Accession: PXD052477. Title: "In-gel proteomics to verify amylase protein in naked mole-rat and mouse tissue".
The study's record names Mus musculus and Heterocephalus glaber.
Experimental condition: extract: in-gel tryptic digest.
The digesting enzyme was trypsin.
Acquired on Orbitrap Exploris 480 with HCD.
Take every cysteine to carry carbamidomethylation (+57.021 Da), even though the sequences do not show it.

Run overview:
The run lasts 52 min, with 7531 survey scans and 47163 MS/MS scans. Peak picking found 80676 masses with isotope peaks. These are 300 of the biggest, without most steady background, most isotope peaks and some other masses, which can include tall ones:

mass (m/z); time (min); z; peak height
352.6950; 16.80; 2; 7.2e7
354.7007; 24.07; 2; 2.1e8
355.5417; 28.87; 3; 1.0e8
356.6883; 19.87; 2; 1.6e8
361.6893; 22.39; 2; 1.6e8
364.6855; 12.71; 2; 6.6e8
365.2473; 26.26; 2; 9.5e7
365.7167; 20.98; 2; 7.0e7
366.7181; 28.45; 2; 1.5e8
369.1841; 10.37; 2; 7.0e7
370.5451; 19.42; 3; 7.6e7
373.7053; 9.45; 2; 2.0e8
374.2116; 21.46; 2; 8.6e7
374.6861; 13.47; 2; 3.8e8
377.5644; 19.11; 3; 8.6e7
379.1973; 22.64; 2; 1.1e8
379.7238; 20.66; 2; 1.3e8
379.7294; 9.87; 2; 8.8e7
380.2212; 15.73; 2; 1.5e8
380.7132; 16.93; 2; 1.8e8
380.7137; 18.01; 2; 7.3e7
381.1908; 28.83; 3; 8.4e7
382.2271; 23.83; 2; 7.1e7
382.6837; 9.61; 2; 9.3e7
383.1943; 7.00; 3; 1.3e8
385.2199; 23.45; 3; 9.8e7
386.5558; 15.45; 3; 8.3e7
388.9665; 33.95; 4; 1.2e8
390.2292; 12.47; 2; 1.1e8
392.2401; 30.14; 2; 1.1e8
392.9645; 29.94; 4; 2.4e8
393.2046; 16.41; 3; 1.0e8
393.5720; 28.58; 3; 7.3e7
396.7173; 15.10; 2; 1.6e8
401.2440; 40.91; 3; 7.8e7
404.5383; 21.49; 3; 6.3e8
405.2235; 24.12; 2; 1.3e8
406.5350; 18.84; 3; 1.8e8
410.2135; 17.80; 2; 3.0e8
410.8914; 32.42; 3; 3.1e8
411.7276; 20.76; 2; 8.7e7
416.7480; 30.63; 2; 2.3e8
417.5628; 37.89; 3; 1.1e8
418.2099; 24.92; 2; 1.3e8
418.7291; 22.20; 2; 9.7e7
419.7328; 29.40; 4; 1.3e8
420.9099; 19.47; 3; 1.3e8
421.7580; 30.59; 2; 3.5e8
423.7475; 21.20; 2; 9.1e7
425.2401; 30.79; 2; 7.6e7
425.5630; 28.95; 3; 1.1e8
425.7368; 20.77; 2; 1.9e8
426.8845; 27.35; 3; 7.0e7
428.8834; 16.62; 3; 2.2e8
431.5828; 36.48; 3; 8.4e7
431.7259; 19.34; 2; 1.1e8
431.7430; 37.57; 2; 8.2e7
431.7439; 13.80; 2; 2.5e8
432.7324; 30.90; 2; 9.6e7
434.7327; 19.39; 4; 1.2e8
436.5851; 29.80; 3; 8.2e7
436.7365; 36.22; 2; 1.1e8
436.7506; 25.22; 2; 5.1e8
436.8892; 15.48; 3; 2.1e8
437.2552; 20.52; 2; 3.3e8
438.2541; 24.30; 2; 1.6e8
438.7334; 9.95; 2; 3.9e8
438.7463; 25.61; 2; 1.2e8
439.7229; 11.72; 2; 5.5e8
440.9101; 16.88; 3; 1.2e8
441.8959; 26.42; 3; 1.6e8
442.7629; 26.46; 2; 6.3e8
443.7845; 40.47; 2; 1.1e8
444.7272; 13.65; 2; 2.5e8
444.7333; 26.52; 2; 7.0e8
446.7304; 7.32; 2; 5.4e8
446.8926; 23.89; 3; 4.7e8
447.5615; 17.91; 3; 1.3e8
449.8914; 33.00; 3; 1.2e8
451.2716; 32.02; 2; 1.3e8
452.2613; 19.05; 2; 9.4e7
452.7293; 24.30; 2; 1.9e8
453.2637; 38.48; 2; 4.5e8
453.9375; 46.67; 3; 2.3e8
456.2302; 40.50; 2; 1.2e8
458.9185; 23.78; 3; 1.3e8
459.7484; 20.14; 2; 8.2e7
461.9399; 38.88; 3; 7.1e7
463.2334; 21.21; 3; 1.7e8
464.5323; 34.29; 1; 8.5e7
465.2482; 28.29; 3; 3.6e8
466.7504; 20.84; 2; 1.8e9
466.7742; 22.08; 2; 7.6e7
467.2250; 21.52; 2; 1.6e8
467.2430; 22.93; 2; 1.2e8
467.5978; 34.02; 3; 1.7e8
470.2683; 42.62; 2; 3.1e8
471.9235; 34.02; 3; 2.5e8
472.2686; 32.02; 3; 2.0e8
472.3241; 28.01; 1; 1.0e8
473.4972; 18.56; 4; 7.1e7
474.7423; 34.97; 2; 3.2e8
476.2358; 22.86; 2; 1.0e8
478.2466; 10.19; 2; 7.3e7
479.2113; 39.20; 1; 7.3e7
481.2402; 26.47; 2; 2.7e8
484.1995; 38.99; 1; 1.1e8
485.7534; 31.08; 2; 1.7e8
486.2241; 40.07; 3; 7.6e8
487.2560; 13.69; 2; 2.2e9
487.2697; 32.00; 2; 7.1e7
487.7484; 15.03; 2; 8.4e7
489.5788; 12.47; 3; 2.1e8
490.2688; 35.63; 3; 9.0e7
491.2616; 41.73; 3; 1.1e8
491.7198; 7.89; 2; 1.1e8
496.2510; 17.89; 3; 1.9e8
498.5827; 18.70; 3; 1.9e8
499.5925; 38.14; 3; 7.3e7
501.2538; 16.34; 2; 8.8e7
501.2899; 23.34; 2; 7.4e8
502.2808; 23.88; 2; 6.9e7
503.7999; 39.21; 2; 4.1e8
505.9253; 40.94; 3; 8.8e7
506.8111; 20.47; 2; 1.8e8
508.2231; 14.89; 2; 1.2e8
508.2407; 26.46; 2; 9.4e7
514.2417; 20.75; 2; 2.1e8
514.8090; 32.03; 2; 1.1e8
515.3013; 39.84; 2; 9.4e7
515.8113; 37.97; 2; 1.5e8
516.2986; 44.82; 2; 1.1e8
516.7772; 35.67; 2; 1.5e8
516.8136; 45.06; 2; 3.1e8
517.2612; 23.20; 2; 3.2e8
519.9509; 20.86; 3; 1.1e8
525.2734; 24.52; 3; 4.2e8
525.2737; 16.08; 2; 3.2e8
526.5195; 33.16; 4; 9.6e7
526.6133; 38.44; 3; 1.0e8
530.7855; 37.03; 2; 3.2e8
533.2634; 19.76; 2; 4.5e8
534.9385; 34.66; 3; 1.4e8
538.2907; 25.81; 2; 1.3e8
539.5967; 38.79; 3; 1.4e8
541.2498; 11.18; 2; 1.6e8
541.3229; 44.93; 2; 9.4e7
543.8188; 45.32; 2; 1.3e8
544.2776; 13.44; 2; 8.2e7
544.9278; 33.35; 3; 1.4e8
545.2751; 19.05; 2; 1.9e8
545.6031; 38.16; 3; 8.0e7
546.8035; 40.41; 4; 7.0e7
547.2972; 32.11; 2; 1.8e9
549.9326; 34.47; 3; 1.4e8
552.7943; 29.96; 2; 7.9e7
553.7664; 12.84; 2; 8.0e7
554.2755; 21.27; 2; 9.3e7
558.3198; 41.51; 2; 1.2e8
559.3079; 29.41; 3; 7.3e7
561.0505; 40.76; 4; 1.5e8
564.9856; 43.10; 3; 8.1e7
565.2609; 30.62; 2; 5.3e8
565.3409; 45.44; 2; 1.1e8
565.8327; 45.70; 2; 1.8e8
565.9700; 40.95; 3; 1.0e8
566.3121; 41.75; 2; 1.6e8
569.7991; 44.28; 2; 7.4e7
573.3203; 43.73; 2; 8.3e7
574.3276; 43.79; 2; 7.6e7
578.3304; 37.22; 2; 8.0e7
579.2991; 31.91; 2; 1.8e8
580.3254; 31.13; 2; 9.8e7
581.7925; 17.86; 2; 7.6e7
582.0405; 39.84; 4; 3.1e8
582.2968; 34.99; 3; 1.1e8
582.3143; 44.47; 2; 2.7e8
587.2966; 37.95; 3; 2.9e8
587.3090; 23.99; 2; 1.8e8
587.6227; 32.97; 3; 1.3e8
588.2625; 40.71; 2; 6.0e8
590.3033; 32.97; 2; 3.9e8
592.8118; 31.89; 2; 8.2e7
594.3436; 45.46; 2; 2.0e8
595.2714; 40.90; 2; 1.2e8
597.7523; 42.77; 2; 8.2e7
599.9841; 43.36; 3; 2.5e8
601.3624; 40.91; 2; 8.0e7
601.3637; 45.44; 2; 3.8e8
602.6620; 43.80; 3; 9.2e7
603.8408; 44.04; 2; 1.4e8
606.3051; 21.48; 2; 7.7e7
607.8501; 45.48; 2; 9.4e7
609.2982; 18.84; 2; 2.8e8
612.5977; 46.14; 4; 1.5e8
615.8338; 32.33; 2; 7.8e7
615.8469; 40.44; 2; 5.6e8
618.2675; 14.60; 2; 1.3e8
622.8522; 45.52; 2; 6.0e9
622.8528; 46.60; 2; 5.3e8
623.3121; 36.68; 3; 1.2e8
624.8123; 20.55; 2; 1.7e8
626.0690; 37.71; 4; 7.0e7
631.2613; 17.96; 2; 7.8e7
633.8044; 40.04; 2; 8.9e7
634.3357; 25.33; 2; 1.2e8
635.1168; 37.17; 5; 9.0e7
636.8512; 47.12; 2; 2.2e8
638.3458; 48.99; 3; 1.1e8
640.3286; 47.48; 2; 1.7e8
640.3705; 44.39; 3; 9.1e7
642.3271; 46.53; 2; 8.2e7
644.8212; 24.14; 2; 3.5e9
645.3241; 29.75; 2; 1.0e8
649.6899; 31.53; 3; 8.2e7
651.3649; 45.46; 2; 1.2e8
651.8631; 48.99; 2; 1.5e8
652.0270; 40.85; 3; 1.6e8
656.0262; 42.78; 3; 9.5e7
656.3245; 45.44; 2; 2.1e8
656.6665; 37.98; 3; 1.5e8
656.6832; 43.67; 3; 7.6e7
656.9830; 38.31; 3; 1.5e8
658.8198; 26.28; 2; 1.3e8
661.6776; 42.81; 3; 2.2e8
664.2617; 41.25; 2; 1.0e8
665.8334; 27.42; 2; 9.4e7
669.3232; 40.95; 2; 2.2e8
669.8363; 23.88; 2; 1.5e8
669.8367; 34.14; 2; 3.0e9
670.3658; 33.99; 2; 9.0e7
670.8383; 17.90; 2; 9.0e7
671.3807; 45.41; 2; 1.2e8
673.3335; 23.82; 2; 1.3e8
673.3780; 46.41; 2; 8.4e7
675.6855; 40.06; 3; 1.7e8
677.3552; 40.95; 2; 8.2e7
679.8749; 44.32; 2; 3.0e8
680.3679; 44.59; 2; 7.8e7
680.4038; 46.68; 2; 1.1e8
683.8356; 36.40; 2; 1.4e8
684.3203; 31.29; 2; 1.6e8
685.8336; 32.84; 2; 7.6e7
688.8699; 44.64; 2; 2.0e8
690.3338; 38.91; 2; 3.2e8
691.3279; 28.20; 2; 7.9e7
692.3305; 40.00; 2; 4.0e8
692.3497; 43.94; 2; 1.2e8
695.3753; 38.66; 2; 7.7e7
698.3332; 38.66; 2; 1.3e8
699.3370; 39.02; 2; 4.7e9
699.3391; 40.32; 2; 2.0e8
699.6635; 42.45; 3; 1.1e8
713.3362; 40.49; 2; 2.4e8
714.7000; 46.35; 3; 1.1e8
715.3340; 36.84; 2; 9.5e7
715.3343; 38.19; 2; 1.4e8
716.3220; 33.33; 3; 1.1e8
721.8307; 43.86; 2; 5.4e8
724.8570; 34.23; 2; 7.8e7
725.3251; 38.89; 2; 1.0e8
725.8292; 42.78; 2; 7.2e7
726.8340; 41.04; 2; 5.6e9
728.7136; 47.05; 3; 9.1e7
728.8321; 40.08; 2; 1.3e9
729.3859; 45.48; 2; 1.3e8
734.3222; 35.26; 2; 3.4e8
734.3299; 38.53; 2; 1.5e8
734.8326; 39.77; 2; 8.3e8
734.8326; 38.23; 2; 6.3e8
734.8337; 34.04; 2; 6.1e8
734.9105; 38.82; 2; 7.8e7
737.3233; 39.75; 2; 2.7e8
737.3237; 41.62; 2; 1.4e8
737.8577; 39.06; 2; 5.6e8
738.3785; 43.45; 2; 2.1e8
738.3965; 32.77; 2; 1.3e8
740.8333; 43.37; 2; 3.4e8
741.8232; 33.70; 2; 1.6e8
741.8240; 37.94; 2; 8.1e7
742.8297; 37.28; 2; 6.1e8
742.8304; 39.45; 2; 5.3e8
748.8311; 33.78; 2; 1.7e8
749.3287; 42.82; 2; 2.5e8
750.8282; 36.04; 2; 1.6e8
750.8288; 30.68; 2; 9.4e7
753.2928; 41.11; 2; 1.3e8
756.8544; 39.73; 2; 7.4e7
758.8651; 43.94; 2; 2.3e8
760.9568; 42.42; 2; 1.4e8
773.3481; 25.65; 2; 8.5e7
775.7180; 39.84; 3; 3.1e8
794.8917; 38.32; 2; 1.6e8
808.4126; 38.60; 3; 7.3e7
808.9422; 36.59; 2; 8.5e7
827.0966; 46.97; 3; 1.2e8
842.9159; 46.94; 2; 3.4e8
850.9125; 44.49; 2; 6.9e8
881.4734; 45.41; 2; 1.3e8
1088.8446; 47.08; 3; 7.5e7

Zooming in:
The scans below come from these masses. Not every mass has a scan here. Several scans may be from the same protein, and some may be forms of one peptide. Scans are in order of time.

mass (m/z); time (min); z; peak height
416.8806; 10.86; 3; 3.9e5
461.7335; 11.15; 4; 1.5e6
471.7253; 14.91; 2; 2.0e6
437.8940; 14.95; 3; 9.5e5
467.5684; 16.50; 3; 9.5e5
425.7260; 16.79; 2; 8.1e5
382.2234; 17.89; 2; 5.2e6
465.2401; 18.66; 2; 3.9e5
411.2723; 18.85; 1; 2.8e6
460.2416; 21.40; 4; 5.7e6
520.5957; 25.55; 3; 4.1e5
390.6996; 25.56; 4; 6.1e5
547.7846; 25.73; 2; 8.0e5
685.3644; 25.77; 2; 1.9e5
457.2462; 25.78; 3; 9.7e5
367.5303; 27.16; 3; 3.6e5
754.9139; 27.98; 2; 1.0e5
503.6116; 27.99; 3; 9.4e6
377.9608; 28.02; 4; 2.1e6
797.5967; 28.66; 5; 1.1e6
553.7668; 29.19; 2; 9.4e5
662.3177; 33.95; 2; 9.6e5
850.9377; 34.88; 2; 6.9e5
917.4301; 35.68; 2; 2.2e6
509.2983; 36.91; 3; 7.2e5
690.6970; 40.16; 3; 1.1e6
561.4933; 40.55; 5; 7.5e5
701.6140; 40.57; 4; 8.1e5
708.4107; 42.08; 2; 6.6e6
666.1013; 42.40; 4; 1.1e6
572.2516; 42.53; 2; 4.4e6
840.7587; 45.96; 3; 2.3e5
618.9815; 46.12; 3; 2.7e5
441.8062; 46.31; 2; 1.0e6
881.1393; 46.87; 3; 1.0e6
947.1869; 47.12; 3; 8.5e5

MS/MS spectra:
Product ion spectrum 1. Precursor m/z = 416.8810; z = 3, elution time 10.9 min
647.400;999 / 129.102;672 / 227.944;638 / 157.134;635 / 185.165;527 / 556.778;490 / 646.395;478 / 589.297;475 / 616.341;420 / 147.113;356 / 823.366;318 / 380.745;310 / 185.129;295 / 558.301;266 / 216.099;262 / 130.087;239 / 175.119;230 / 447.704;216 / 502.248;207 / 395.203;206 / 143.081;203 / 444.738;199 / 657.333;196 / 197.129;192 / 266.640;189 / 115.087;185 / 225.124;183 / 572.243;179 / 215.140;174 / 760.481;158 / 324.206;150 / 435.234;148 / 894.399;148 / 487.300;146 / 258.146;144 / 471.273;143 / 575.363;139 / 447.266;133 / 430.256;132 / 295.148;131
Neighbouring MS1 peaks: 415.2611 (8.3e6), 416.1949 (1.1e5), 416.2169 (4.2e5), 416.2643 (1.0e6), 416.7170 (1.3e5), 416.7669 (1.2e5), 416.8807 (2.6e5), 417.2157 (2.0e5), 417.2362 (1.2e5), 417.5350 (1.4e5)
Plausible peptides:
* VIAAAGSDEKCK, probability 0.90
Matched peaks: 129.102 y1-H2O | 130.087 y1-NH3 | 147.113 y1 | 185.165 a2 | 447.704 y8^2 | 823.366 y7 | 894.399 y8

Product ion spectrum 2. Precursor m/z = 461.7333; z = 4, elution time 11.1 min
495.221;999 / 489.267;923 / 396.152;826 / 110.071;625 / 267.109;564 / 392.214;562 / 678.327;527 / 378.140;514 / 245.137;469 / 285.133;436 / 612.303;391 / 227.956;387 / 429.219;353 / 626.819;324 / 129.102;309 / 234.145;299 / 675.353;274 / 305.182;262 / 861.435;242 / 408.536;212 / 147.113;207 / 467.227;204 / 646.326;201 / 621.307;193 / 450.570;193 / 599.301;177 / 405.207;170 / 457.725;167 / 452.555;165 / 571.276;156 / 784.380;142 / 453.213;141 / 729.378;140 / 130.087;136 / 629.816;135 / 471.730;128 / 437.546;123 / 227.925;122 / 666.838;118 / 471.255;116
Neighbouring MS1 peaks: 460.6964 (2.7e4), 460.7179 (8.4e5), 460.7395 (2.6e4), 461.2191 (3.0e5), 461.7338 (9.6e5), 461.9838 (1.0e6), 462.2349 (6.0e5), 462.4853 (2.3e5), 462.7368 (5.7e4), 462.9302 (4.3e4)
Plausible peptides:
* HEEVPGHRPTTNPSASK, probability 0.99
Matched peaks: 110.071 imm H | 129.102 y1-H2O | 130.087 y1-NH3 | 147.113 y1 | 234.145 y2 | 245.137 y5^2 | 267.109 b2 | 305.182 y3 | 378.140 b3-H2O | 392.214 y4 | 396.152 b3 | 450.570 y13^3 | 452.555 b12^3 | 467.227 a4 | 471.255 y5-H2O | 471.730 b8^2 | 489.267 y5 | 495.221 b4 | 612.303 b11-H2O^2 | 621.307 b11^2 | 626.819 y12^2 | 666.838 y13-NH3^2 | 675.353 y13^2 | 678.327 b12^2

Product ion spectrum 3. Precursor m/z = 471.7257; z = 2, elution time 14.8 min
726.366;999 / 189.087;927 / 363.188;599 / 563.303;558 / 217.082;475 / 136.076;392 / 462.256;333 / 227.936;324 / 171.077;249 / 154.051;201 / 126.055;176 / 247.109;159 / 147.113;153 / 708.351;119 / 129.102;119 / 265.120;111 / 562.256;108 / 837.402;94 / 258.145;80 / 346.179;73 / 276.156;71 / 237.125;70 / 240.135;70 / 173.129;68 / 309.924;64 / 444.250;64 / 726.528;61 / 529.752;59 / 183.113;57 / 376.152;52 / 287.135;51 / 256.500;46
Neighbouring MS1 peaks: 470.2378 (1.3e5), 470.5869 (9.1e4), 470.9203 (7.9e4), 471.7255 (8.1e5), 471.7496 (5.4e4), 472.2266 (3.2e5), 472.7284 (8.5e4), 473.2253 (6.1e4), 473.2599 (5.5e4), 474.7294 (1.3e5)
Plausible peptides:
* SEYTVSEK, probability 0.99
Matched peaks: 129.102 y1-H2O | 136.076 imm Y | 147.113 y1 | 189.087 a2 | 217.082 b2 | 237.125 YT-CO internal | 247.109 YT-H2O internal | 258.145 y2-H2O | 265.120 YT internal | 276.156 y2 | 363.188 y3 | 444.250 y4-H2O | 462.256 y4 | 562.256 b5-H2O | 563.303 y5 | 708.351 y6-H2O | 726.366 y6 | 837.402 y7-H2O

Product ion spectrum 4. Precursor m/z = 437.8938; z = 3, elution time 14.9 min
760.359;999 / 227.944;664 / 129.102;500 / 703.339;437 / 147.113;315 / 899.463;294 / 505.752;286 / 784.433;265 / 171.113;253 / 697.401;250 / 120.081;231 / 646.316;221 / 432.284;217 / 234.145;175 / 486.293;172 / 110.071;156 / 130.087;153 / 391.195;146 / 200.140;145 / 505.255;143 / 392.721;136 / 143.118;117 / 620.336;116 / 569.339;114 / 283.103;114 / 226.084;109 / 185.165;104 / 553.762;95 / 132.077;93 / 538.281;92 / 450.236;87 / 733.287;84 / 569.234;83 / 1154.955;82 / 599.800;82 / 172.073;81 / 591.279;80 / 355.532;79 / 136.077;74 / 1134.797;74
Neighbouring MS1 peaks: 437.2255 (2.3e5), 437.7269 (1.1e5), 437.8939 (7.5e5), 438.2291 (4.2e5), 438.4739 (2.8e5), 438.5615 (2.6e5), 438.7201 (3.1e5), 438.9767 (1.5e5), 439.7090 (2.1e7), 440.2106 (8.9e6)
Plausible peptides:
* LGNQDSGAHTALK, probability 0.99
Matched peaks: 110.071 imm H | 129.102 y1-H2O | 130.087 y1-NH3 | 143.118 a2 | 147.113 y1 | 171.113 b2 | 392.721 y8^2 | 432.284 y4 | 450.236 y9^2 | 505.255 y10-H2O^2 | 505.752 y10-NH3^2 | 569.339 y5 | 591.279 y12-NH3^2 | 599.800 y12^2 | 697.401 y7 | 784.433 y8 | 899.463 y9

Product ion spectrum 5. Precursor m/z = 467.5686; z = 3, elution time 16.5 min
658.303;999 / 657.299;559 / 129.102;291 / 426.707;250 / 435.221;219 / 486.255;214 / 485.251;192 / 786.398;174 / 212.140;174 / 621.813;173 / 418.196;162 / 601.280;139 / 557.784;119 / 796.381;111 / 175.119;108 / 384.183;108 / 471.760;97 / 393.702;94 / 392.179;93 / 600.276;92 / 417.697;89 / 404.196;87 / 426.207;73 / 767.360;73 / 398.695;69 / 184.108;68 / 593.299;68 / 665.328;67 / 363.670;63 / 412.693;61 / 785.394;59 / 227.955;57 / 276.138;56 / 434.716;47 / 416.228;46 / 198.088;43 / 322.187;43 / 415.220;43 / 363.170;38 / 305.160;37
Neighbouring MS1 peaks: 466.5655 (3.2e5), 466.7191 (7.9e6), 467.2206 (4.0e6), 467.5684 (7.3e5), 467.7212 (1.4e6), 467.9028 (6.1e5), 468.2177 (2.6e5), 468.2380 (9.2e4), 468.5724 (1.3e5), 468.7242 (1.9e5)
Plausible peptides:
* ASGAGDLAASPDRGR, probability 0.99
Matched peaks: 175.119 y1 | 198.088 b3-H2O | 415.220 y8^2 | 471.760 y9^2 | 485.251 y4-H2O | 557.784 y11^2 | 593.299 y12^2 | 621.813 y13^2 | 665.328 y14^2

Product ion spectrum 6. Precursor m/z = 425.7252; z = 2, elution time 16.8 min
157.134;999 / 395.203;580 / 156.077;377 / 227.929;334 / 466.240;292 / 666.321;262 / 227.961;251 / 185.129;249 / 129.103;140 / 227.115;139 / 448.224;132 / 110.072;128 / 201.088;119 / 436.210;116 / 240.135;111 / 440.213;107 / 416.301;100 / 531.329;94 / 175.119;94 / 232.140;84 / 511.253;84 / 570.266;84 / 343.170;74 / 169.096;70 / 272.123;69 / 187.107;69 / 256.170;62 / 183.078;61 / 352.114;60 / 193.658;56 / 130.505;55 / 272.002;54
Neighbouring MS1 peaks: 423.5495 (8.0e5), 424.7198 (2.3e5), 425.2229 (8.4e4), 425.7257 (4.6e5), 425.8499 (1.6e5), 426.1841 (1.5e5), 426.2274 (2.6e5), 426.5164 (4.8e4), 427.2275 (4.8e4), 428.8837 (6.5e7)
Plausible peptides:
* AIAEAPAAH, probability 0.99
Matched peaks: 110.072 imm H | 156.077 y1 | 157.134 a2 | 169.096 AP internal | 183.078 AE-H2O internal | 185.129 b2 | 201.088 AE internal | 227.115 y2 | 240.135 APA internal | 256.170 b3 | 272.123 AEA internal | 395.203 y4 | 466.240 y5 | 666.321 y7

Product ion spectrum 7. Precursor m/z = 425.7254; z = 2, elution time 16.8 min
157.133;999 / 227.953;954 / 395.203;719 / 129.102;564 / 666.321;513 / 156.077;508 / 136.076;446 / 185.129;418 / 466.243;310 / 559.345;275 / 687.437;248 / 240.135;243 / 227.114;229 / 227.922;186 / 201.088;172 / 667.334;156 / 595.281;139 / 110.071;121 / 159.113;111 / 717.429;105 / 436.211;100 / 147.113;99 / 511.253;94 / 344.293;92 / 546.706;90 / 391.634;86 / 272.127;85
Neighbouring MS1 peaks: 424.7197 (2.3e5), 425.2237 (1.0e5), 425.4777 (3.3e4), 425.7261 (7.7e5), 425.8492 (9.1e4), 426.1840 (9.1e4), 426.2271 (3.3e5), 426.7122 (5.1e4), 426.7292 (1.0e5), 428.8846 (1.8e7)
The same precursor as scan 6 and at about the same time. Recurring here: that scan's b2, y1, y2, y4, y5 and y7.
Plausible peptides:
* AIAEAPAAH, probability 0.99
Matched peaks: 110.071 imm H | 156.077 y1 | 157.133 a2 | 185.129 b2 | 201.088 AE internal | 227.114 y2 | 240.135 APA internal | 395.203 y4 | 466.243 y5 | 595.281 y6 | 666.321 y7

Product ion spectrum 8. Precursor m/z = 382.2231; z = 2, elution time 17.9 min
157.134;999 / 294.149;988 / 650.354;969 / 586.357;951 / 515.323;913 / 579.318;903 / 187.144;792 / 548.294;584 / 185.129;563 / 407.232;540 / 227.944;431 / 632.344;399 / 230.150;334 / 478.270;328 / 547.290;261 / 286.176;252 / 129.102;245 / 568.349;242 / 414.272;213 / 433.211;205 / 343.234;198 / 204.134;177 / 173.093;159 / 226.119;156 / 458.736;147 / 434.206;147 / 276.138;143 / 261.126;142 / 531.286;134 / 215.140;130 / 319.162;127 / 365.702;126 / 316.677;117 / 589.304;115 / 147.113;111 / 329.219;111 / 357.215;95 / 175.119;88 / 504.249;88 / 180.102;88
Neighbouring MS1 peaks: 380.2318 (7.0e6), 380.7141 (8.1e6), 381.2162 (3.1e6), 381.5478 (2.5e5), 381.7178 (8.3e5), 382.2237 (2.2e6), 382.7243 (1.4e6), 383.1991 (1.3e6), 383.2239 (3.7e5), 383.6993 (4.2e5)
Plausible peptides:
* IATAIM(+15.99)K, probability 0.99
Matched peaks: 129.102 y1-H2O | 147.113 y1 | 157.134 a2 | 173.093 AT internal | 185.129 b2 | 230.150 y2-CH4SO | 261.126 IM(+15.99) internal | 276.138 y2-H2O | 286.176 b3 | 294.149 y2 | 316.677 y6-H2O^2 | 329.219 a4 | 343.234 y3-CH4SO | 357.215 b4 | 407.232 y3 | 414.272 y4-CH4SO | 433.211 TAIM(+15.99) internal | 478.270 y4 | 515.323 y5-CH4SO | 579.318 y5 | 586.357 y6-CH4SO | 632.344 y6-H2O | 650.354 y6

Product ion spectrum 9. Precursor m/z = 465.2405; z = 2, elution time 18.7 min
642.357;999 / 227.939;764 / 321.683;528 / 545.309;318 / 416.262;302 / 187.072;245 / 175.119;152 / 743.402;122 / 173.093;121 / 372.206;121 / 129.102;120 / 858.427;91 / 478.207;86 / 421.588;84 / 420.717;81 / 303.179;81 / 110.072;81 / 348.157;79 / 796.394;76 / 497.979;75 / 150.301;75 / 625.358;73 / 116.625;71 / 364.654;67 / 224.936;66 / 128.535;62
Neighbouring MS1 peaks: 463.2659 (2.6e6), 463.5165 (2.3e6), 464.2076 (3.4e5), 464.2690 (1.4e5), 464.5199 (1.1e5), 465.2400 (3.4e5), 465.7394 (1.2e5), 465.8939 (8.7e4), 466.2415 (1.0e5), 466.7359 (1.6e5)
Plausible peptides:
* ADTPELQR, probability 0.50
* ADTPEIQR, probability 0.50
Matched peaks under the best match: 175.119 y1 | 187.072 b2 | 303.179 y2 | 321.683 y5^2 | 372.206 y6^2 | 416.262 y3 | 420.717 y7-H2O^2 | 545.309 y4 | 642.357 y5 | 743.402 y6 | 858.427 y7

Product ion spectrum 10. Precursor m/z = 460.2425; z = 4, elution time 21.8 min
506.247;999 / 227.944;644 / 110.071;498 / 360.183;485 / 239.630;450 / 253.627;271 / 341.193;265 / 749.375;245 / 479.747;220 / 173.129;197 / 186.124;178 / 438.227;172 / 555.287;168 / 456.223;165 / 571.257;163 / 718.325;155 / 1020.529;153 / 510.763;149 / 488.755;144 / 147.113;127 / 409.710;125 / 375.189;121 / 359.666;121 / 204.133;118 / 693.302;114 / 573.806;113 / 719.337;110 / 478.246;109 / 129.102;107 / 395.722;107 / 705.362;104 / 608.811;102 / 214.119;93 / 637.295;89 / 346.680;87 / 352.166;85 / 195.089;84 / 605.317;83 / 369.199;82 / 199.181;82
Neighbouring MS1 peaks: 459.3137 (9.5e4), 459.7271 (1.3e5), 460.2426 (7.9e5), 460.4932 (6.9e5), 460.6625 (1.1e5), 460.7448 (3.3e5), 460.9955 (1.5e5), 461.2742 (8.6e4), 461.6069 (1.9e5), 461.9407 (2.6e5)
Plausible peptides:
* DRPHVNVGTIGHVDHGK, probability 0.99
Matched peaks: 110.071 imm H | 129.102 y1-H2O | 147.113 y1 | 186.124 y2-H2O | 195.089 GH internal | 204.133 y2 | 214.119 VN internal | 253.627 b4^2 | 341.193 y3 | 346.680 y6^2 | 352.166 b3-NH3 | 360.183 b6^2 | 375.189 y7^2 | 409.710 b7^2 | 438.227 b8^2 | 456.223 y4 | 479.747 b9-H2O^2 | 488.755 b9^2 | 506.247 b4 | 510.763 y10^2 | 555.287 y5 | 573.806 b11^2 | 605.317 b5 | 608.811 y12-NH3^2 | 749.375 y7 | 1020.529 y10

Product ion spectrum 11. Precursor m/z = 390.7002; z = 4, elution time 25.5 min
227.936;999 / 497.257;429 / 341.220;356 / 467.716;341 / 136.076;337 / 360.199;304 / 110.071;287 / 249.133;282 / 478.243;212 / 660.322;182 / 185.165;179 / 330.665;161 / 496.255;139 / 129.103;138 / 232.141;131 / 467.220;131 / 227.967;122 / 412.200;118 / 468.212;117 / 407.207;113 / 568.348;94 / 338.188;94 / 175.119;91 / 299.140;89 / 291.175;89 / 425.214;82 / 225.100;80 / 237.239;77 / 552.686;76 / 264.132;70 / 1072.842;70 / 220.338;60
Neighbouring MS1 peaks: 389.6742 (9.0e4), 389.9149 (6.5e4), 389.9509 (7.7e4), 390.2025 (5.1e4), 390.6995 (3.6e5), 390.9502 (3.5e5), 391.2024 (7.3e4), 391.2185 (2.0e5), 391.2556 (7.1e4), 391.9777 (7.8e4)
Plausible peptides:
* SLHSALQYYHQGR, probability 0.99
Matched peaks: 110.071 imm H | 136.076 imm Y | 175.119 y1 | 225.100 HS internal | 232.141 y2 | 249.133 y4^2 | 330.665 y5^2 | 338.188 b3 | 360.199 y3 | 407.207 b4-H2O | 412.200 y6^2 | 425.214 b4 | 467.716 y7-NH3^2 | 478.243 b5-H2O | 496.255 b5 | 497.257 y4 | 660.322 y5

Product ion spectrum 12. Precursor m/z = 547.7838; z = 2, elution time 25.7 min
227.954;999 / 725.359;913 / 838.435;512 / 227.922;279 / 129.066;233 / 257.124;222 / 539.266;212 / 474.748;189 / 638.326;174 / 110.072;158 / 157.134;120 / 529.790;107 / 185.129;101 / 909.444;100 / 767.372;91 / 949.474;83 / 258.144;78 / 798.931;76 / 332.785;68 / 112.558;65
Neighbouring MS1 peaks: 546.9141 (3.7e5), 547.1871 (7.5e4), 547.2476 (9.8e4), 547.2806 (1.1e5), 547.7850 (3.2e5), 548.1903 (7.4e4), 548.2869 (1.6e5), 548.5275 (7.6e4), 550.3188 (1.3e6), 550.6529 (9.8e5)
Plausible peptides:
* GAQLSVNYSR, probability 0.99
Matched peaks: 129.066 b2 | 257.124 b3 | 474.748 y8-H2O^2 | 638.326 y5 | 725.359 y6 | 838.435 y7 | 949.474 y8-NH3

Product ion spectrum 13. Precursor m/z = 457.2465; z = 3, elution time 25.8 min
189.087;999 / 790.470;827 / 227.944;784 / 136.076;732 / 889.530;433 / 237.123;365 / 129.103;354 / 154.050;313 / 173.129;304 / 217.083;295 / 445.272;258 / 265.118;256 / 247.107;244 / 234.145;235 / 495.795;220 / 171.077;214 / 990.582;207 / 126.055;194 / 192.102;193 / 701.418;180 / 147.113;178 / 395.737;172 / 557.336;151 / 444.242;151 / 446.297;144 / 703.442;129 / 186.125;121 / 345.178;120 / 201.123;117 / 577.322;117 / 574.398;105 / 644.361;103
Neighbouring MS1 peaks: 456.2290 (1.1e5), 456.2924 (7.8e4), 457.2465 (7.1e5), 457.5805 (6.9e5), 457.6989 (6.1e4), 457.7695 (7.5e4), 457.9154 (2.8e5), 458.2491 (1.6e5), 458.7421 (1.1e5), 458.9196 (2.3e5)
Relative to scan 3, the neutral mass is about 427.28 Da heavier. Recurring here: that scan's b2 and y1. Moved by the same mass: scan 3's y2 to 703.442 (y6 here), y3 to 790.470 (y7 here), y4 to 889.530 (y8 here), y5 to 990.582 (y9 here).
Plausible peptides:
* SEYTVSEKVISK, probability 0.99
Matched peaks: 129.103 y1-H2O | 136.076 imm Y | 147.113 y1 | 173.129 TV-CO internal | 189.087 a2 | 201.123 TV internal | 217.083 b2 | 234.145 y2 | 237.123 YT-CO internal | 247.107 YT-H2O internal | 265.118 YT internal | 345.178 SEK internal | 395.737 y7^2 | 445.272 y8^2 | 446.297 y4 | 495.795 y9^2 | 574.398 y5 | 577.322 y10^2 | 703.442 y6 | 790.470 y7 | 889.530 y8 | 990.582 y9

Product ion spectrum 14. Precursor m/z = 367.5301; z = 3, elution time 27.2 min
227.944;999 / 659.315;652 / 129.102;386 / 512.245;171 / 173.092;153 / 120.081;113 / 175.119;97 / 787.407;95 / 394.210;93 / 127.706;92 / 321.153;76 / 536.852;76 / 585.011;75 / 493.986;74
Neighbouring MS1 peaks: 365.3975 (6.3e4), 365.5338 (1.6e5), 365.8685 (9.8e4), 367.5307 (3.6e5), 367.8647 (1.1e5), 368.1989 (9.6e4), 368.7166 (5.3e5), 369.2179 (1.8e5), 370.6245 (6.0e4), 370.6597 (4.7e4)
Plausible peptides:
* AEIKFSSYR, probability 0.90
Matched peaks: 120.081 imm F | 173.092 a2 | 175.119 y1 | 321.153 y2-NH3 | 394.210 y6^2 | 512.245 y4 | 659.315 y5 | 787.407 y6

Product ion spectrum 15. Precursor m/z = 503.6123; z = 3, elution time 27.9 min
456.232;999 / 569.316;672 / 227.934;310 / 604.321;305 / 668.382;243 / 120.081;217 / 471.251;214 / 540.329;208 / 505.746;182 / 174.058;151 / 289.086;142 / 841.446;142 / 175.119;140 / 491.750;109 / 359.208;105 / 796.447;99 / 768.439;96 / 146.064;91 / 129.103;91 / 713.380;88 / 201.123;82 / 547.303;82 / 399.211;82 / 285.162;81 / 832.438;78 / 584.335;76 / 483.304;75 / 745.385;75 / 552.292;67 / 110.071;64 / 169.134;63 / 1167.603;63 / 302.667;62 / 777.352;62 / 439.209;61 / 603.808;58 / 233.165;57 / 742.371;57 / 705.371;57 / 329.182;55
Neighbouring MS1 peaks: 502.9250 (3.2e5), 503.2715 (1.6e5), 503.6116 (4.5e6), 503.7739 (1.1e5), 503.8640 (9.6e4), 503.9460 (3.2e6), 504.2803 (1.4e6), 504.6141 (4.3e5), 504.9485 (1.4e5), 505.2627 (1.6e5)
Plausible peptides:
* VQKEIDQVIGSHR, probability 0.99
Matched peaks: 110.071 imm H | 175.119 y1 | 285.162 y5^2 | 399.211 y3 | 439.209 y4-NH3 | 456.232 y4 | 547.303 b10-NH3^2 | 552.292 y5-NH3 | 569.316 y5 | 668.382 y6 | 705.371 y12^2 | 713.380 b6 | 796.447 y7 | 841.446 b7

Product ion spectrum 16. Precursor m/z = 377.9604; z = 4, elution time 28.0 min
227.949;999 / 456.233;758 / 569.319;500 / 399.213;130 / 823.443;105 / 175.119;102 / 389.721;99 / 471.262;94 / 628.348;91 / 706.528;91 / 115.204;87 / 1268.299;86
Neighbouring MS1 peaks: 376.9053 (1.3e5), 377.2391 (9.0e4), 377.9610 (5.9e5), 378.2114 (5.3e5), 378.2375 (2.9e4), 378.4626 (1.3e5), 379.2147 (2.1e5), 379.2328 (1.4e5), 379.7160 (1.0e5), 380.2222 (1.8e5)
The same neutral mass as scan 15, in a different charge state and at about the same time. Shared peaks include that scan's y1, y3, y4 and y5.
Plausible peptides:
* VQKEIDQVIGSHR, probability 0.90
Matched peaks: 175.119 y1 | 389.721 y7-H2O^2 | 399.213 y3 | 456.233 y4 | 569.319 y5 | 823.443 b7-H2O

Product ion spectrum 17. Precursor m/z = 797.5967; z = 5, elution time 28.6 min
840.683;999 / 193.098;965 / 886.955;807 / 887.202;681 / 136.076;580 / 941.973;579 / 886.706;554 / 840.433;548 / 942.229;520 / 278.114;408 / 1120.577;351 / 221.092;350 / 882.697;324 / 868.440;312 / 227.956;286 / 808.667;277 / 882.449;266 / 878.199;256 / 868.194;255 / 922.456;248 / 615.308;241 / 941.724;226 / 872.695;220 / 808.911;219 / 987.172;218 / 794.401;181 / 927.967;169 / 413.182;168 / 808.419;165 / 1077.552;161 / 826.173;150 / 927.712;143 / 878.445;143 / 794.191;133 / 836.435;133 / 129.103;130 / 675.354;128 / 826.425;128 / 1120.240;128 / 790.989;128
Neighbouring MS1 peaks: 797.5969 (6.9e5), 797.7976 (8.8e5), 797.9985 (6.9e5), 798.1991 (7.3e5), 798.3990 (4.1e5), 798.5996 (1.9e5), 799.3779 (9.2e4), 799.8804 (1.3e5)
Plausible peptides:
* GYGYGQGAGTLSTDKGESLGIKHEEVPGHRPTTNPSASK, probability 0.60
Matched peaks: 129.103 y1-H2O | 136.076 imm Y | 193.098 a2 | 221.092 b2 | 278.114 b3 | 615.308 y17^3 | 675.354 y13^2 | 794.191 p-NH3^5 | 922.456 y17^2 | 987.172 y28^3 | 1077.552 y31^3 | 1120.240 y33^3 | 1120.577 y33^3 isotope

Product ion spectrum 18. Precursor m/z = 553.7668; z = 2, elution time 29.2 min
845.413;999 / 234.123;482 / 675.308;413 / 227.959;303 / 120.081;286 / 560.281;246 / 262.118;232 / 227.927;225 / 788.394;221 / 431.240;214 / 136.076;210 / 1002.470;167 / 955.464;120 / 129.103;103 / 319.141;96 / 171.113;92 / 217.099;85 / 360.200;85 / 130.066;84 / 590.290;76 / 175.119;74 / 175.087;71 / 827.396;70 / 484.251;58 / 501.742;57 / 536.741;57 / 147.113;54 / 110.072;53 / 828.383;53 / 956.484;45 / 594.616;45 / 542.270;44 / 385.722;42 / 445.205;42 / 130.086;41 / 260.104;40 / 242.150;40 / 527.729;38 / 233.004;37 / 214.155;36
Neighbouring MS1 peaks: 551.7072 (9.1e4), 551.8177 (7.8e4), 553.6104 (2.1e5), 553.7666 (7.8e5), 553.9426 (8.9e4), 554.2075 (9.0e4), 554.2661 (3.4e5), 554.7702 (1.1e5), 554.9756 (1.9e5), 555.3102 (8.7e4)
Plausible peptides:
* NFGLDEAGQR, probability 0.99
Matched peaks: 120.081 imm F | 171.113 GL internal | 175.119 y1 | 234.123 a2 | 262.118 b2 | 319.141 b3 | 360.200 y3 | 431.240 y4 | 542.270 y5-H2O | 560.281 y5 | 675.308 y6 | 788.394 y7 | 827.396 y8-H2O | 828.383 y8-NH3 | 845.413 y8

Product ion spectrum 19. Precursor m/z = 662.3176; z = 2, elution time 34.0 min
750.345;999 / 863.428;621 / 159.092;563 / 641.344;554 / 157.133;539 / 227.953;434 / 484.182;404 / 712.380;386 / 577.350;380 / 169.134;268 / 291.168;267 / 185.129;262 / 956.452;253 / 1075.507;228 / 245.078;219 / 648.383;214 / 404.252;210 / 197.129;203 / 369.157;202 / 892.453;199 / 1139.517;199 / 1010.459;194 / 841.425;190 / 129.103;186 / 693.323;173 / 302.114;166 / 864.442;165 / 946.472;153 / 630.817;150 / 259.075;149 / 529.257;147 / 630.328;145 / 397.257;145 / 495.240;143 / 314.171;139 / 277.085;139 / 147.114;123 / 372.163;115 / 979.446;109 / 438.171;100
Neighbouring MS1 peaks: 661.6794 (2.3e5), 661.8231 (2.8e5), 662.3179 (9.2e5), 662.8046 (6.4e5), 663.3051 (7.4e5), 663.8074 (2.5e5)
Plausible peptides:
* AIEM(+15.99)LGCELGSK, probability 0.99
Matched peaks: 129.103 y1-H2O | 147.114 y1 | 157.133 a2 | 185.129 b2 | 291.168 y3 | 314.171 b3 | 404.252 y4 | 693.323 y6 | 750.345 y7 | 863.428 y8 | 946.472 y9-CH4SO | 1010.459 y9 | 1075.507 y10-CH4SO | 1139.517 y10

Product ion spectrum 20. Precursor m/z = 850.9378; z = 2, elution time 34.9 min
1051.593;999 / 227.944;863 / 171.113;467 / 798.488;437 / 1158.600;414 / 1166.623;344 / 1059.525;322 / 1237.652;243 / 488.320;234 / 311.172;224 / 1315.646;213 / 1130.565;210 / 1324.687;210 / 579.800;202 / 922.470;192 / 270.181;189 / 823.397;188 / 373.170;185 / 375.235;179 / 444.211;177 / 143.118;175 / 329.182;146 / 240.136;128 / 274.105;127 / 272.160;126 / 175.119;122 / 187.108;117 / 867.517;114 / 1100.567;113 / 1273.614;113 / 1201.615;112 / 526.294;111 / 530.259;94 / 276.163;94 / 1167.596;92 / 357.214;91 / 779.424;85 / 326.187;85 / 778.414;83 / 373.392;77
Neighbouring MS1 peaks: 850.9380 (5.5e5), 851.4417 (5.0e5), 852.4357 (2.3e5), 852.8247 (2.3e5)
Plausible peptides:
* GITINAAHVEYSTPAR at M+1, probability 0.90
Matched peaks: 143.118 a2 | 171.113 b2 | 175.119 y1 | 272.160 b3 | 311.172 TIN-H2O internal | 326.187 y3-NH3 | 329.182 TIN internal | 530.259 y9^2 | 778.414 b8 | 779.424 b8 isotope | 823.397 y7 | 922.470 y8 | 1059.525 y9 | 1130.565 y10 | 1201.615 y11 | 1315.646 y12

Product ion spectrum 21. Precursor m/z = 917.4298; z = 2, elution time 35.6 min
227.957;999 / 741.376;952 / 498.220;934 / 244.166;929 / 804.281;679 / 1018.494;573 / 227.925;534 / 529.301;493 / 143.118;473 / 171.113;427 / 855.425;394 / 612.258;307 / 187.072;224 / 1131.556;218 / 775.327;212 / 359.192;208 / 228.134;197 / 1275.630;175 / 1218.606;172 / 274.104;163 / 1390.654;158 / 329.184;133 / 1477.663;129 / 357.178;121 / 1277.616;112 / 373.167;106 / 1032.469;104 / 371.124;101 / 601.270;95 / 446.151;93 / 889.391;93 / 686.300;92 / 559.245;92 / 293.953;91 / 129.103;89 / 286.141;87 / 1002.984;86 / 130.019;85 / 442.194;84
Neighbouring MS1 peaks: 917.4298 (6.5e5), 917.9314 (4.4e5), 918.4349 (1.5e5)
Plausible peptides:
* AVGESDGSIYNPDGIDPK, probability 0.99
Matched peaks: 129.103 y1-H2O | 143.118 a2 | 171.113 b2 | 187.072 GE internal | 228.134 b3 | 244.166 y2 | 274.104 GES internal | 286.141 VGE internal | 329.184 a4 | 357.178 b4 | 359.192 y3 | 498.220 PDGID internal | 529.301 y5 | 559.245 b6 | 741.376 y7 | 855.425 y8 | 1018.494 y9 | 1131.556 y10 | 1218.606 y11 | 1275.630 y12 | 1390.654 y13 | 1477.663 y14

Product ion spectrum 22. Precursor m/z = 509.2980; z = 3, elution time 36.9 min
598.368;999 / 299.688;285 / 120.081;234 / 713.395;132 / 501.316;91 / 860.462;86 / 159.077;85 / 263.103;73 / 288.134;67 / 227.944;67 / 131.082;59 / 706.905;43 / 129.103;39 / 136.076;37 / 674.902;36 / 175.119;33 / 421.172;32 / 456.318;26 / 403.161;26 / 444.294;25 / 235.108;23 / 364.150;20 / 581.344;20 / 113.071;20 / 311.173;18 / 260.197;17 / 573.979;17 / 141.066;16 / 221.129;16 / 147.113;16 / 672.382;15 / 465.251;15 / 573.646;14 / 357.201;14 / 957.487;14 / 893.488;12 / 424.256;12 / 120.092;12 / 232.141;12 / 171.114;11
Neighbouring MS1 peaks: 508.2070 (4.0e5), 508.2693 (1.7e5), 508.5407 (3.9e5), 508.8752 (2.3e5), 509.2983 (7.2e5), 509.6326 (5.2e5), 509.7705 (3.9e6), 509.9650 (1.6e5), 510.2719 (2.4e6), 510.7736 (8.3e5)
Plausible peptides:
* IGGVTERM(+15.99)PIPVIK, probability 0.90
Matched peaks: 129.103 y1-H2O | 147.113 y1 | 171.114 b2 | 260.197 y2 | 357.201 b7^2 | 456.318 y4 | 674.902 y13-CH4SO^2 | 706.905 y13^2 | 713.395 b7 | 893.488 b9-CH4SO | 957.487 b9

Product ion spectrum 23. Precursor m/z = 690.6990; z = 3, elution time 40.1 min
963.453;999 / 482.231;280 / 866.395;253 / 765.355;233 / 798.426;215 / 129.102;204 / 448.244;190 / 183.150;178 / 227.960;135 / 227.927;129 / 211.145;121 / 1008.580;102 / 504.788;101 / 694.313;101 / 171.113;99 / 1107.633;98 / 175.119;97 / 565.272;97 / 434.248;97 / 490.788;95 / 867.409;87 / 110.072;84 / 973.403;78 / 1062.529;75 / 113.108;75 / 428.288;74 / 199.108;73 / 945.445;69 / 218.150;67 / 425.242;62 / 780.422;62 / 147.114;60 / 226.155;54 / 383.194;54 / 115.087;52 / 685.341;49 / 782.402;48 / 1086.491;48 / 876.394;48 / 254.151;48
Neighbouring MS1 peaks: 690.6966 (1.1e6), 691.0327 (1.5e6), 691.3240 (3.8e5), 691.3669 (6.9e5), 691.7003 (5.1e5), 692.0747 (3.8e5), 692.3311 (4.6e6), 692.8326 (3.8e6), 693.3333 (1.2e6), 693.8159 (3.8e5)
Plausible peptides:
* FGKHGGTIPIVPTAEFQDR, probability 0.99
Matched peaks: 110.072 imm H | 171.113 PT-CO internal | 175.119 y1 | 183.150 IP-CO internal | 199.108 PT internal | 211.145 IP internal | 448.244 b9^2 | 482.231 y8^2 | 504.788 b10^2 | 565.272 y4 | 685.341 b7 | 694.313 y5 | 765.355 y6 | 780.422 b8-H2O | 798.426 b8 | 866.395 y7 | 945.445 y8-H2O | 963.453 y8 | 1062.529 y9 | 1107.633 b11

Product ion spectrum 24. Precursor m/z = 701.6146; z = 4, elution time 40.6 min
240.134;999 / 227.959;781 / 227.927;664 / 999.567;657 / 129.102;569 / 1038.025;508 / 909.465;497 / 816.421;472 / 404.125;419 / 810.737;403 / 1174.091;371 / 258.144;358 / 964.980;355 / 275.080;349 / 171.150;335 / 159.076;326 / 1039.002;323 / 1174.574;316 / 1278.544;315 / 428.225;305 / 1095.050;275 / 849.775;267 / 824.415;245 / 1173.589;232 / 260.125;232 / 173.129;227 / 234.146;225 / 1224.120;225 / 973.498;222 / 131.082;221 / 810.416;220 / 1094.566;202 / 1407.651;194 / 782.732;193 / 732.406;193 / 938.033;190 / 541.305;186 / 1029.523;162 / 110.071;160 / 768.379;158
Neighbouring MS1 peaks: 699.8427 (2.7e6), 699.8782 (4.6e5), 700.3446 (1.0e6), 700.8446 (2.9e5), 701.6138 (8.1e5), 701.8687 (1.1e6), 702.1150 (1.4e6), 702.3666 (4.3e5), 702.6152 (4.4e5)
Plausible peptides:
* GTVVTGTLEQGILKKGDECEFLGHSK, probability 0.99
Matched peaks: 110.071 imm H | 129.102 y1-H2O | 131.082 a2 | 159.076 b2 | 234.146 y2 | 240.134 b3-H2O | 258.144 b3 | 260.125 TGT internal | 428.225 y4 | 541.305 y5 | 782.732 y21^3 | 816.421 y22^3 | 824.415 y14^2 | 909.465 y16^2 | 964.980 y17-NH3^2 | 973.498 y17^2 | 1038.025 y18^2 | 1094.566 y19^2 | 1173.589 y21^2 | 1174.091 y21^2 isotope | 1224.120 y22^2 | 1278.544 y11

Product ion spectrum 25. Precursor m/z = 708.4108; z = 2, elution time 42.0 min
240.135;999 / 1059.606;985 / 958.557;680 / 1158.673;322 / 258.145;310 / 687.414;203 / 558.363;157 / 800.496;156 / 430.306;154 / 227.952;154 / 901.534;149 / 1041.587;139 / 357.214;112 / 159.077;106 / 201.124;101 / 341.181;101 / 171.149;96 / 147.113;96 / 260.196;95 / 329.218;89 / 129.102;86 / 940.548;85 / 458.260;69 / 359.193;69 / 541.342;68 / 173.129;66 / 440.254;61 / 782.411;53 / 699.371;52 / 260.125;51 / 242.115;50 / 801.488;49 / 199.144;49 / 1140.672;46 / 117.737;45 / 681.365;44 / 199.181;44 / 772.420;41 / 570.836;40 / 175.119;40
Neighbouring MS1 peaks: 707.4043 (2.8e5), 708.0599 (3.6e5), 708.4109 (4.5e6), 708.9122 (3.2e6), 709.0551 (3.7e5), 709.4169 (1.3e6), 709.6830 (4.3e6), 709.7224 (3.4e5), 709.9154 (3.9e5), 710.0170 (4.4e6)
Plausible peptides:
* GTVVTGTLEQGILK, probability 0.99
Matched peaks: 129.102 y1-H2O | 147.113 y1 | 159.077 b2 | 171.149 VV-CO internal | 173.129 TV-CO internal | 199.144 VV internal | 201.124 TV internal | 240.135 b3-H2O | 242.115 TGT-H2O internal | 258.145 b3 | 260.125 TGT internal | 260.196 y2 | 329.218 a4 | 357.214 b4 | 359.193 VTGT internal | 430.306 y4 | 440.254 b5-H2O | 458.260 b5 | 541.342 y5-NH3 | 558.363 y5 | 570.836 y11-H2O^2 | 800.496 y7 | 901.534 y8 | 940.548 y9-H2O | 958.557 y9 | 1041.587 y10-H2O | 1059.606 y10 | 1140.672 y11-H2O | 1158.673 y11

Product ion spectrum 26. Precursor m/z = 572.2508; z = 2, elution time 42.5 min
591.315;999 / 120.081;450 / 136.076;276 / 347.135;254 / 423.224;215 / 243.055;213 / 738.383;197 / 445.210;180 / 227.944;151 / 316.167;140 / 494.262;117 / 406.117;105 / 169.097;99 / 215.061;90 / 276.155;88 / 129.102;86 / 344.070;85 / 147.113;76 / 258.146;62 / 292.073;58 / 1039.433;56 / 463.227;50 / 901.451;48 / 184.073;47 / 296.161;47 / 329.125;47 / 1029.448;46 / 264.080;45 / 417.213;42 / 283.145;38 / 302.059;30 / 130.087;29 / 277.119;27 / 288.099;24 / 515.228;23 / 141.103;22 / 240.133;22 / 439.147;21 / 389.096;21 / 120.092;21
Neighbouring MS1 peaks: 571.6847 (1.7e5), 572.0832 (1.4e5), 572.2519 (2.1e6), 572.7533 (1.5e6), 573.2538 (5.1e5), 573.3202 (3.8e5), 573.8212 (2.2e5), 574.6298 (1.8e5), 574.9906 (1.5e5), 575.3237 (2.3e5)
Plausible peptides: no reliable match

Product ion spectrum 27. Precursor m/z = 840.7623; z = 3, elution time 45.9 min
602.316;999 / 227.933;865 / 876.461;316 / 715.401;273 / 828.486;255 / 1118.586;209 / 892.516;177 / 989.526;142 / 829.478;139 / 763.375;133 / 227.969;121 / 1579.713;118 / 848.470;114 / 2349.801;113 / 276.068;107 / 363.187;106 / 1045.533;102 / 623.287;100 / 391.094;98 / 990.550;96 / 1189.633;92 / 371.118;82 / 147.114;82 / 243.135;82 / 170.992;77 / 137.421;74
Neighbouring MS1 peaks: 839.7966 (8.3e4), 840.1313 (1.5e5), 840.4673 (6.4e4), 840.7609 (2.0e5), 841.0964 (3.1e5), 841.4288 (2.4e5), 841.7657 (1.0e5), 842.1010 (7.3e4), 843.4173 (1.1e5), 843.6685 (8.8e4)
Plausible peptides:
* ARVYEGSILEADCDILIPAASEK, probability 0.99
Matched peaks: 147.114 y1 | 243.135 LE internal | 276.068 DC internal | 363.187 y3 | 391.094 DCD internal | 602.316 y6 | 715.401 y7 | 763.375 b7 | 828.486 y8 | 848.470 a8 | 876.461 b8 | 1118.586 b10 | 1189.633 b11 | 1579.713 b14

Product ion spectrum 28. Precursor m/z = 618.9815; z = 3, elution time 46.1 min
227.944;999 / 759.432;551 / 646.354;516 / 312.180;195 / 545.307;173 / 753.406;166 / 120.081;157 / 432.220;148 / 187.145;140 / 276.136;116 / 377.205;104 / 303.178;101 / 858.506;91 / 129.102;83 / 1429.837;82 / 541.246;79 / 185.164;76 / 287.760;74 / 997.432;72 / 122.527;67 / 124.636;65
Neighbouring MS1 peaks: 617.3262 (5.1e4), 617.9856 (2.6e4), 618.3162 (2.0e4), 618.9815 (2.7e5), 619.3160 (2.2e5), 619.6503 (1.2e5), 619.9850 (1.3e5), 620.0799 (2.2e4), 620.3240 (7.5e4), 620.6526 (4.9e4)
Plausible peptides:
* FQYTLDNDVLTLEQR, probability 0.99
Matched peaks: 120.081 imm F | 276.136 b2 | 303.178 y2 | 432.220 y3 | 545.307 y4 | 646.354 y5 | 759.432 y6 | 858.506 y7 | 997.432 b8

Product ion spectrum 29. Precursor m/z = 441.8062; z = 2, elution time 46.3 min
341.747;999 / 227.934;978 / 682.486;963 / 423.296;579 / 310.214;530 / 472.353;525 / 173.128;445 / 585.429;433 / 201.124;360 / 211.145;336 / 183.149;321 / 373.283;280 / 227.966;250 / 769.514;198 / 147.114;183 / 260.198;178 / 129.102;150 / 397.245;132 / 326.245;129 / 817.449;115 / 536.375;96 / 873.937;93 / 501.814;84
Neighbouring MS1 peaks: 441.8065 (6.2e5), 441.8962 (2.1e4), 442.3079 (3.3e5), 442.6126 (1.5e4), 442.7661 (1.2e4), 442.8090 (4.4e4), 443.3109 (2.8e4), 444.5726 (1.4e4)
Plausible peptides:
* LSPLVLLK, probability 0.99
Matched peaks: 129.102 y1-H2O | 147.114 y1 | 173.128 a2 | 183.149 PL-CO internal | 201.124 b2 | 211.145 PL internal | 260.198 y2 | 310.214 PLV internal | 326.245 LVL internal | 341.747 y6^2 | 373.283 y3 | 397.245 SPLV internal | 423.296 PLVL internal | 472.353 y4 | 585.429 y5 | 682.486 y6 | 769.514 y7

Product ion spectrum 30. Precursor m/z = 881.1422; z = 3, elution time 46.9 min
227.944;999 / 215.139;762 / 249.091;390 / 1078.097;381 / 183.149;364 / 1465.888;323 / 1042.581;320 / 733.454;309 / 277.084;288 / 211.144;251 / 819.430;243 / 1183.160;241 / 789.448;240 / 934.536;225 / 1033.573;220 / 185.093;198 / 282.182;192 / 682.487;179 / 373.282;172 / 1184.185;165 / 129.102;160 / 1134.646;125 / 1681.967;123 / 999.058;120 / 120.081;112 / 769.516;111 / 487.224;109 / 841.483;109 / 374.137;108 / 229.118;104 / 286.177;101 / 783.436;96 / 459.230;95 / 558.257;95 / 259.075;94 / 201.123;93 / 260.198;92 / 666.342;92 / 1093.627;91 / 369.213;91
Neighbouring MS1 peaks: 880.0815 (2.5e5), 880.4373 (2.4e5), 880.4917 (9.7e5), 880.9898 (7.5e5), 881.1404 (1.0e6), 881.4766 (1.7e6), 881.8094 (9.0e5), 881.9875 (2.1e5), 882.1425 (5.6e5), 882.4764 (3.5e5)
Compared with scan 29, this peptide measures about 1758.81 Da heavier. Shared peaks include scan 29's y2, y3, y6 and y7.
Plausible peptides:
* M(+15.99)EPLASESVSEPTQEKLSPLVLLK, probability 0.99
Matched peaks: 129.102 y1-H2O | 183.149 PL-CO internal | 185.093 SP internal | 201.123 LS internal | 211.144 PL internal | 249.091 a2 | 259.075 b2-H2O | 260.198 y2 | 277.084 b2 | 282.182 PLA internal | 369.213 PLAS internal | 373.282 y3 | 374.137 b3 | 487.224 b4 | 558.257 b5 | 682.487 y6 | 733.454 y13^2 | 769.516 y7 | 789.448 y14-NH3^2 | 841.483 y15^2 | 934.536 y17^2 | 999.058 y18^2 | 1033.573 y19-H2O^2 | 1042.581 y19^2 | 1078.097 y20^2 | 1134.646 y21^2 | 1183.160 y22^2 | 1465.888 y13 | 1681.967 y15

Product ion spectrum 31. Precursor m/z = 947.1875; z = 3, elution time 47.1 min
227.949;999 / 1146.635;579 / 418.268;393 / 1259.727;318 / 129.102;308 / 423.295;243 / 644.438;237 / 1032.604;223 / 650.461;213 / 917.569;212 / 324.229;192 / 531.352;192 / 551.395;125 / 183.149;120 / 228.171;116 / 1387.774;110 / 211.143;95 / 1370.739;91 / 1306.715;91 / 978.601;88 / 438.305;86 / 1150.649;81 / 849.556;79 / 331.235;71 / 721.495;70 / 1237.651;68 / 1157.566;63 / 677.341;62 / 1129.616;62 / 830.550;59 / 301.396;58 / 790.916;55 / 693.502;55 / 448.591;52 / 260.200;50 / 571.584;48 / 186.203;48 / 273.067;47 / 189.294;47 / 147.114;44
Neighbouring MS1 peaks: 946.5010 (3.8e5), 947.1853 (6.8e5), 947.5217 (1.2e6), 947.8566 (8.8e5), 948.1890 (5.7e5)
Plausible peptides:
* KVPILVAQEGDSSQQLNDSSVIISALK, probability 0.99
Matched peaks: 129.102 y1-H2O | 147.114 y1 | 211.143 b2-NH3 | 228.171 b2 | 260.200 y2 | 324.229 PIL internal | 331.235 y3 | 418.268 y4 | 423.295 VPIL internal | 438.305 b4 | 531.352 y5 | 551.395 b5 | 644.438 y6 | 650.461 b6 | 693.502 a7 | 721.495 b7 | 790.916 b15^2 | 830.550 y8 | 849.556 b8 | 917.569 y9 | 978.601 b9 | 1032.604 y10 | 1129.616 y11-NH3 | 1146.635 y11 | 1150.649 b11 | 1259.727 y12 | 1306.715 y25^2 | 1370.739 y13-NH3 | 1387.774 y13

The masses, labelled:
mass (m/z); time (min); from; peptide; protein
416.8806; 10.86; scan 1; VIAAAGSDEKCK; Quinone oxidoreductase-like protein 2 isoform X1 (A0AAX6PJX9)
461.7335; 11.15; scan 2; HEEVPGHRPTTNPSASK; Csrp1
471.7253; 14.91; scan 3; SEYTVSEK; PHYH
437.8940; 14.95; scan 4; LGNQDSGAHTALK; Serpinf2
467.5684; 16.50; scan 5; ASGAGDLAASPDRGR; Iars2
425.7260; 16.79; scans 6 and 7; AIAEAPAAH; Prostaglandin E synthase 2 (G5BLF3)
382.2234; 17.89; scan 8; IATAIM(+15.99)K; Fumarate hydratase, mitochondrial (G5BL29)
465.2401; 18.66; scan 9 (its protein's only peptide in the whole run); ADTPELQR (I or L uncertain); Nebl (rests on one peptide)
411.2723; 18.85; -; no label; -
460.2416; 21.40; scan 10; DRPHVNVGTIGHVDHGK; TUFM
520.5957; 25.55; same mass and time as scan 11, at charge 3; SLHSALQYYHQGR; Quinone oxidoreductase-like protein 2 isoform X1 (A0AAX6PJX9)
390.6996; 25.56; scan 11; SLHSALQYYHQGR; Quinone oxidoreductase-like protein 2 isoform X1 (A0AAX6PJX9)
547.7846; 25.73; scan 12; GAQLSVNYSR; Quinone oxidoreductase-like protein 2 isoform X1 (A0AAX6PJX9)
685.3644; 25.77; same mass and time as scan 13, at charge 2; SEYTVSEKVISK; PHYH
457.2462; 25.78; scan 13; SEYTVSEKVISK; PHYH
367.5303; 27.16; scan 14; AEIKFSSYR; Prostaglandin E synthase 2 (G5BLF3)
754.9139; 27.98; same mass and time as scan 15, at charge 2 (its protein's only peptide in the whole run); VQKEIDQVIGSHR; Cyp2b19 (or a close relative) (rests on one peptide)
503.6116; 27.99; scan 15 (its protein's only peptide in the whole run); VQKEIDQVIGSHR; Cyp2b19 (or a close relative) (rests on one peptide)
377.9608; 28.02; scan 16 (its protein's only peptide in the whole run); VQKEIDQVIGSHR; Cyp2b19 (or a close relative) (rests on one peptide)
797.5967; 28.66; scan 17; GYGYGQGAGTLSTDKGESLGIKHEEVPGHRPTTNPSASK (uncertain); Csrp1, if the peptide is right
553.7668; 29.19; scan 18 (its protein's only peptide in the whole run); NFGLDEAGQR; Plasma membrane ascorbate-dependent reductase CYBRD1 (G5BLX6) (rests on one peptide)
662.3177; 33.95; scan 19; AIEM(+15.99)LGCELGSK; Fumarate hydratase, mitochondrial (G5BL29)
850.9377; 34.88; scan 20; GITINAAHVEYSTPAR at M+1; TUFM
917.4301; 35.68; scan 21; AVGESDGSIYNPDGIDPK; GLUD1
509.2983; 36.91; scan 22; IGGVTERM(+15.99)PIPVIK; Fumarate hydratase, mitochondrial (G5BL29)
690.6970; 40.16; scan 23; FGKHGGTIPIVPTAEFQDR; GLUD1
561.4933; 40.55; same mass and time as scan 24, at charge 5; GTVVTGTLEQGILKKGDECEFLGHSK; TUFM
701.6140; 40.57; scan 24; GTVVTGTLEQGILKKGDECEFLGHSK; TUFM
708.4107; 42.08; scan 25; GTVVTGTLEQGILK; TUFM
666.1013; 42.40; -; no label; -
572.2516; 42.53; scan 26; no label; -
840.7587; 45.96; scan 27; ARVYEGSILEADCDILIPAASEK; GLUD1
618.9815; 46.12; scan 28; FQYTLDNDVLTLEQR; PHYH
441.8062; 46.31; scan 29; LSPLVLLK; Serpinf2
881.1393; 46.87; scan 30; M(+15.99)EPLASESVSEPTQEKLSPLVLLK; Serpinf2
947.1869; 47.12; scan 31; KVPILVAQEGDSSQQLNDSSVIISALK; Prostaglandin E synthase 2 (G5BLF3)

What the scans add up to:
- Scans 1, 11 and 12: 3 peptides of Quinone oxidoreductase-like protein 2 isoform X1 (LOC101711924, A0AAX6PJX9, Heterocephalus glaber). These scans cover residues 192-203, 209-218 and 303-315 of its 419 residues.
- Scans 3, 13 and 28: 3 peptides of Phytanoyl-CoA dioxygenase, peroxisomal (PHYH, A0A0P6JC20, Heterocephalus glaber). These scans cover residues 43-57 and 108-119 of its 337 residues.
- Scans 4, 29 and 30: 3 peptides of Alpha-2-antiplasmin isoform X1 (Serpinf2, A0AAX6PQK4, Heterocephalus glaber). These scans cover residues 28-64 of its 491 residues.
- Scans 6, 7, 14 and 31: 3 peptides of Prostaglandin E synthase 2 (GW7_06721, G5BLF3, Heterocephalus glaber). These scans cover residues 270-305 and 501-509 of its 509 residues.
- Scans 8, 19 and 22: 3 peptides of Fumarate hydratase, mitochondrial (FH, G5BL29, Heterocephalus glaber). These scans cover residues 79-92, 114-120 and 159-170 of its 508 residues.
- Scans 10, 20, 24 and 25: 4 peptides of Elongation factor Tu (TUFM, A0A0P6J1F3, Heterocephalus glaber). These scans cover residues 54-70, 105-120 and 272-297 of its 452 residues.
- Scans 21, 23 and 27: 3 peptides of Glutamate dehydrogenase 1, mitochondrial (GLUD1, A0A0P6J7T9, Heterocephalus glaber). These scans cover residues 325-342, 360-382 and 474-492 of its 554 residues.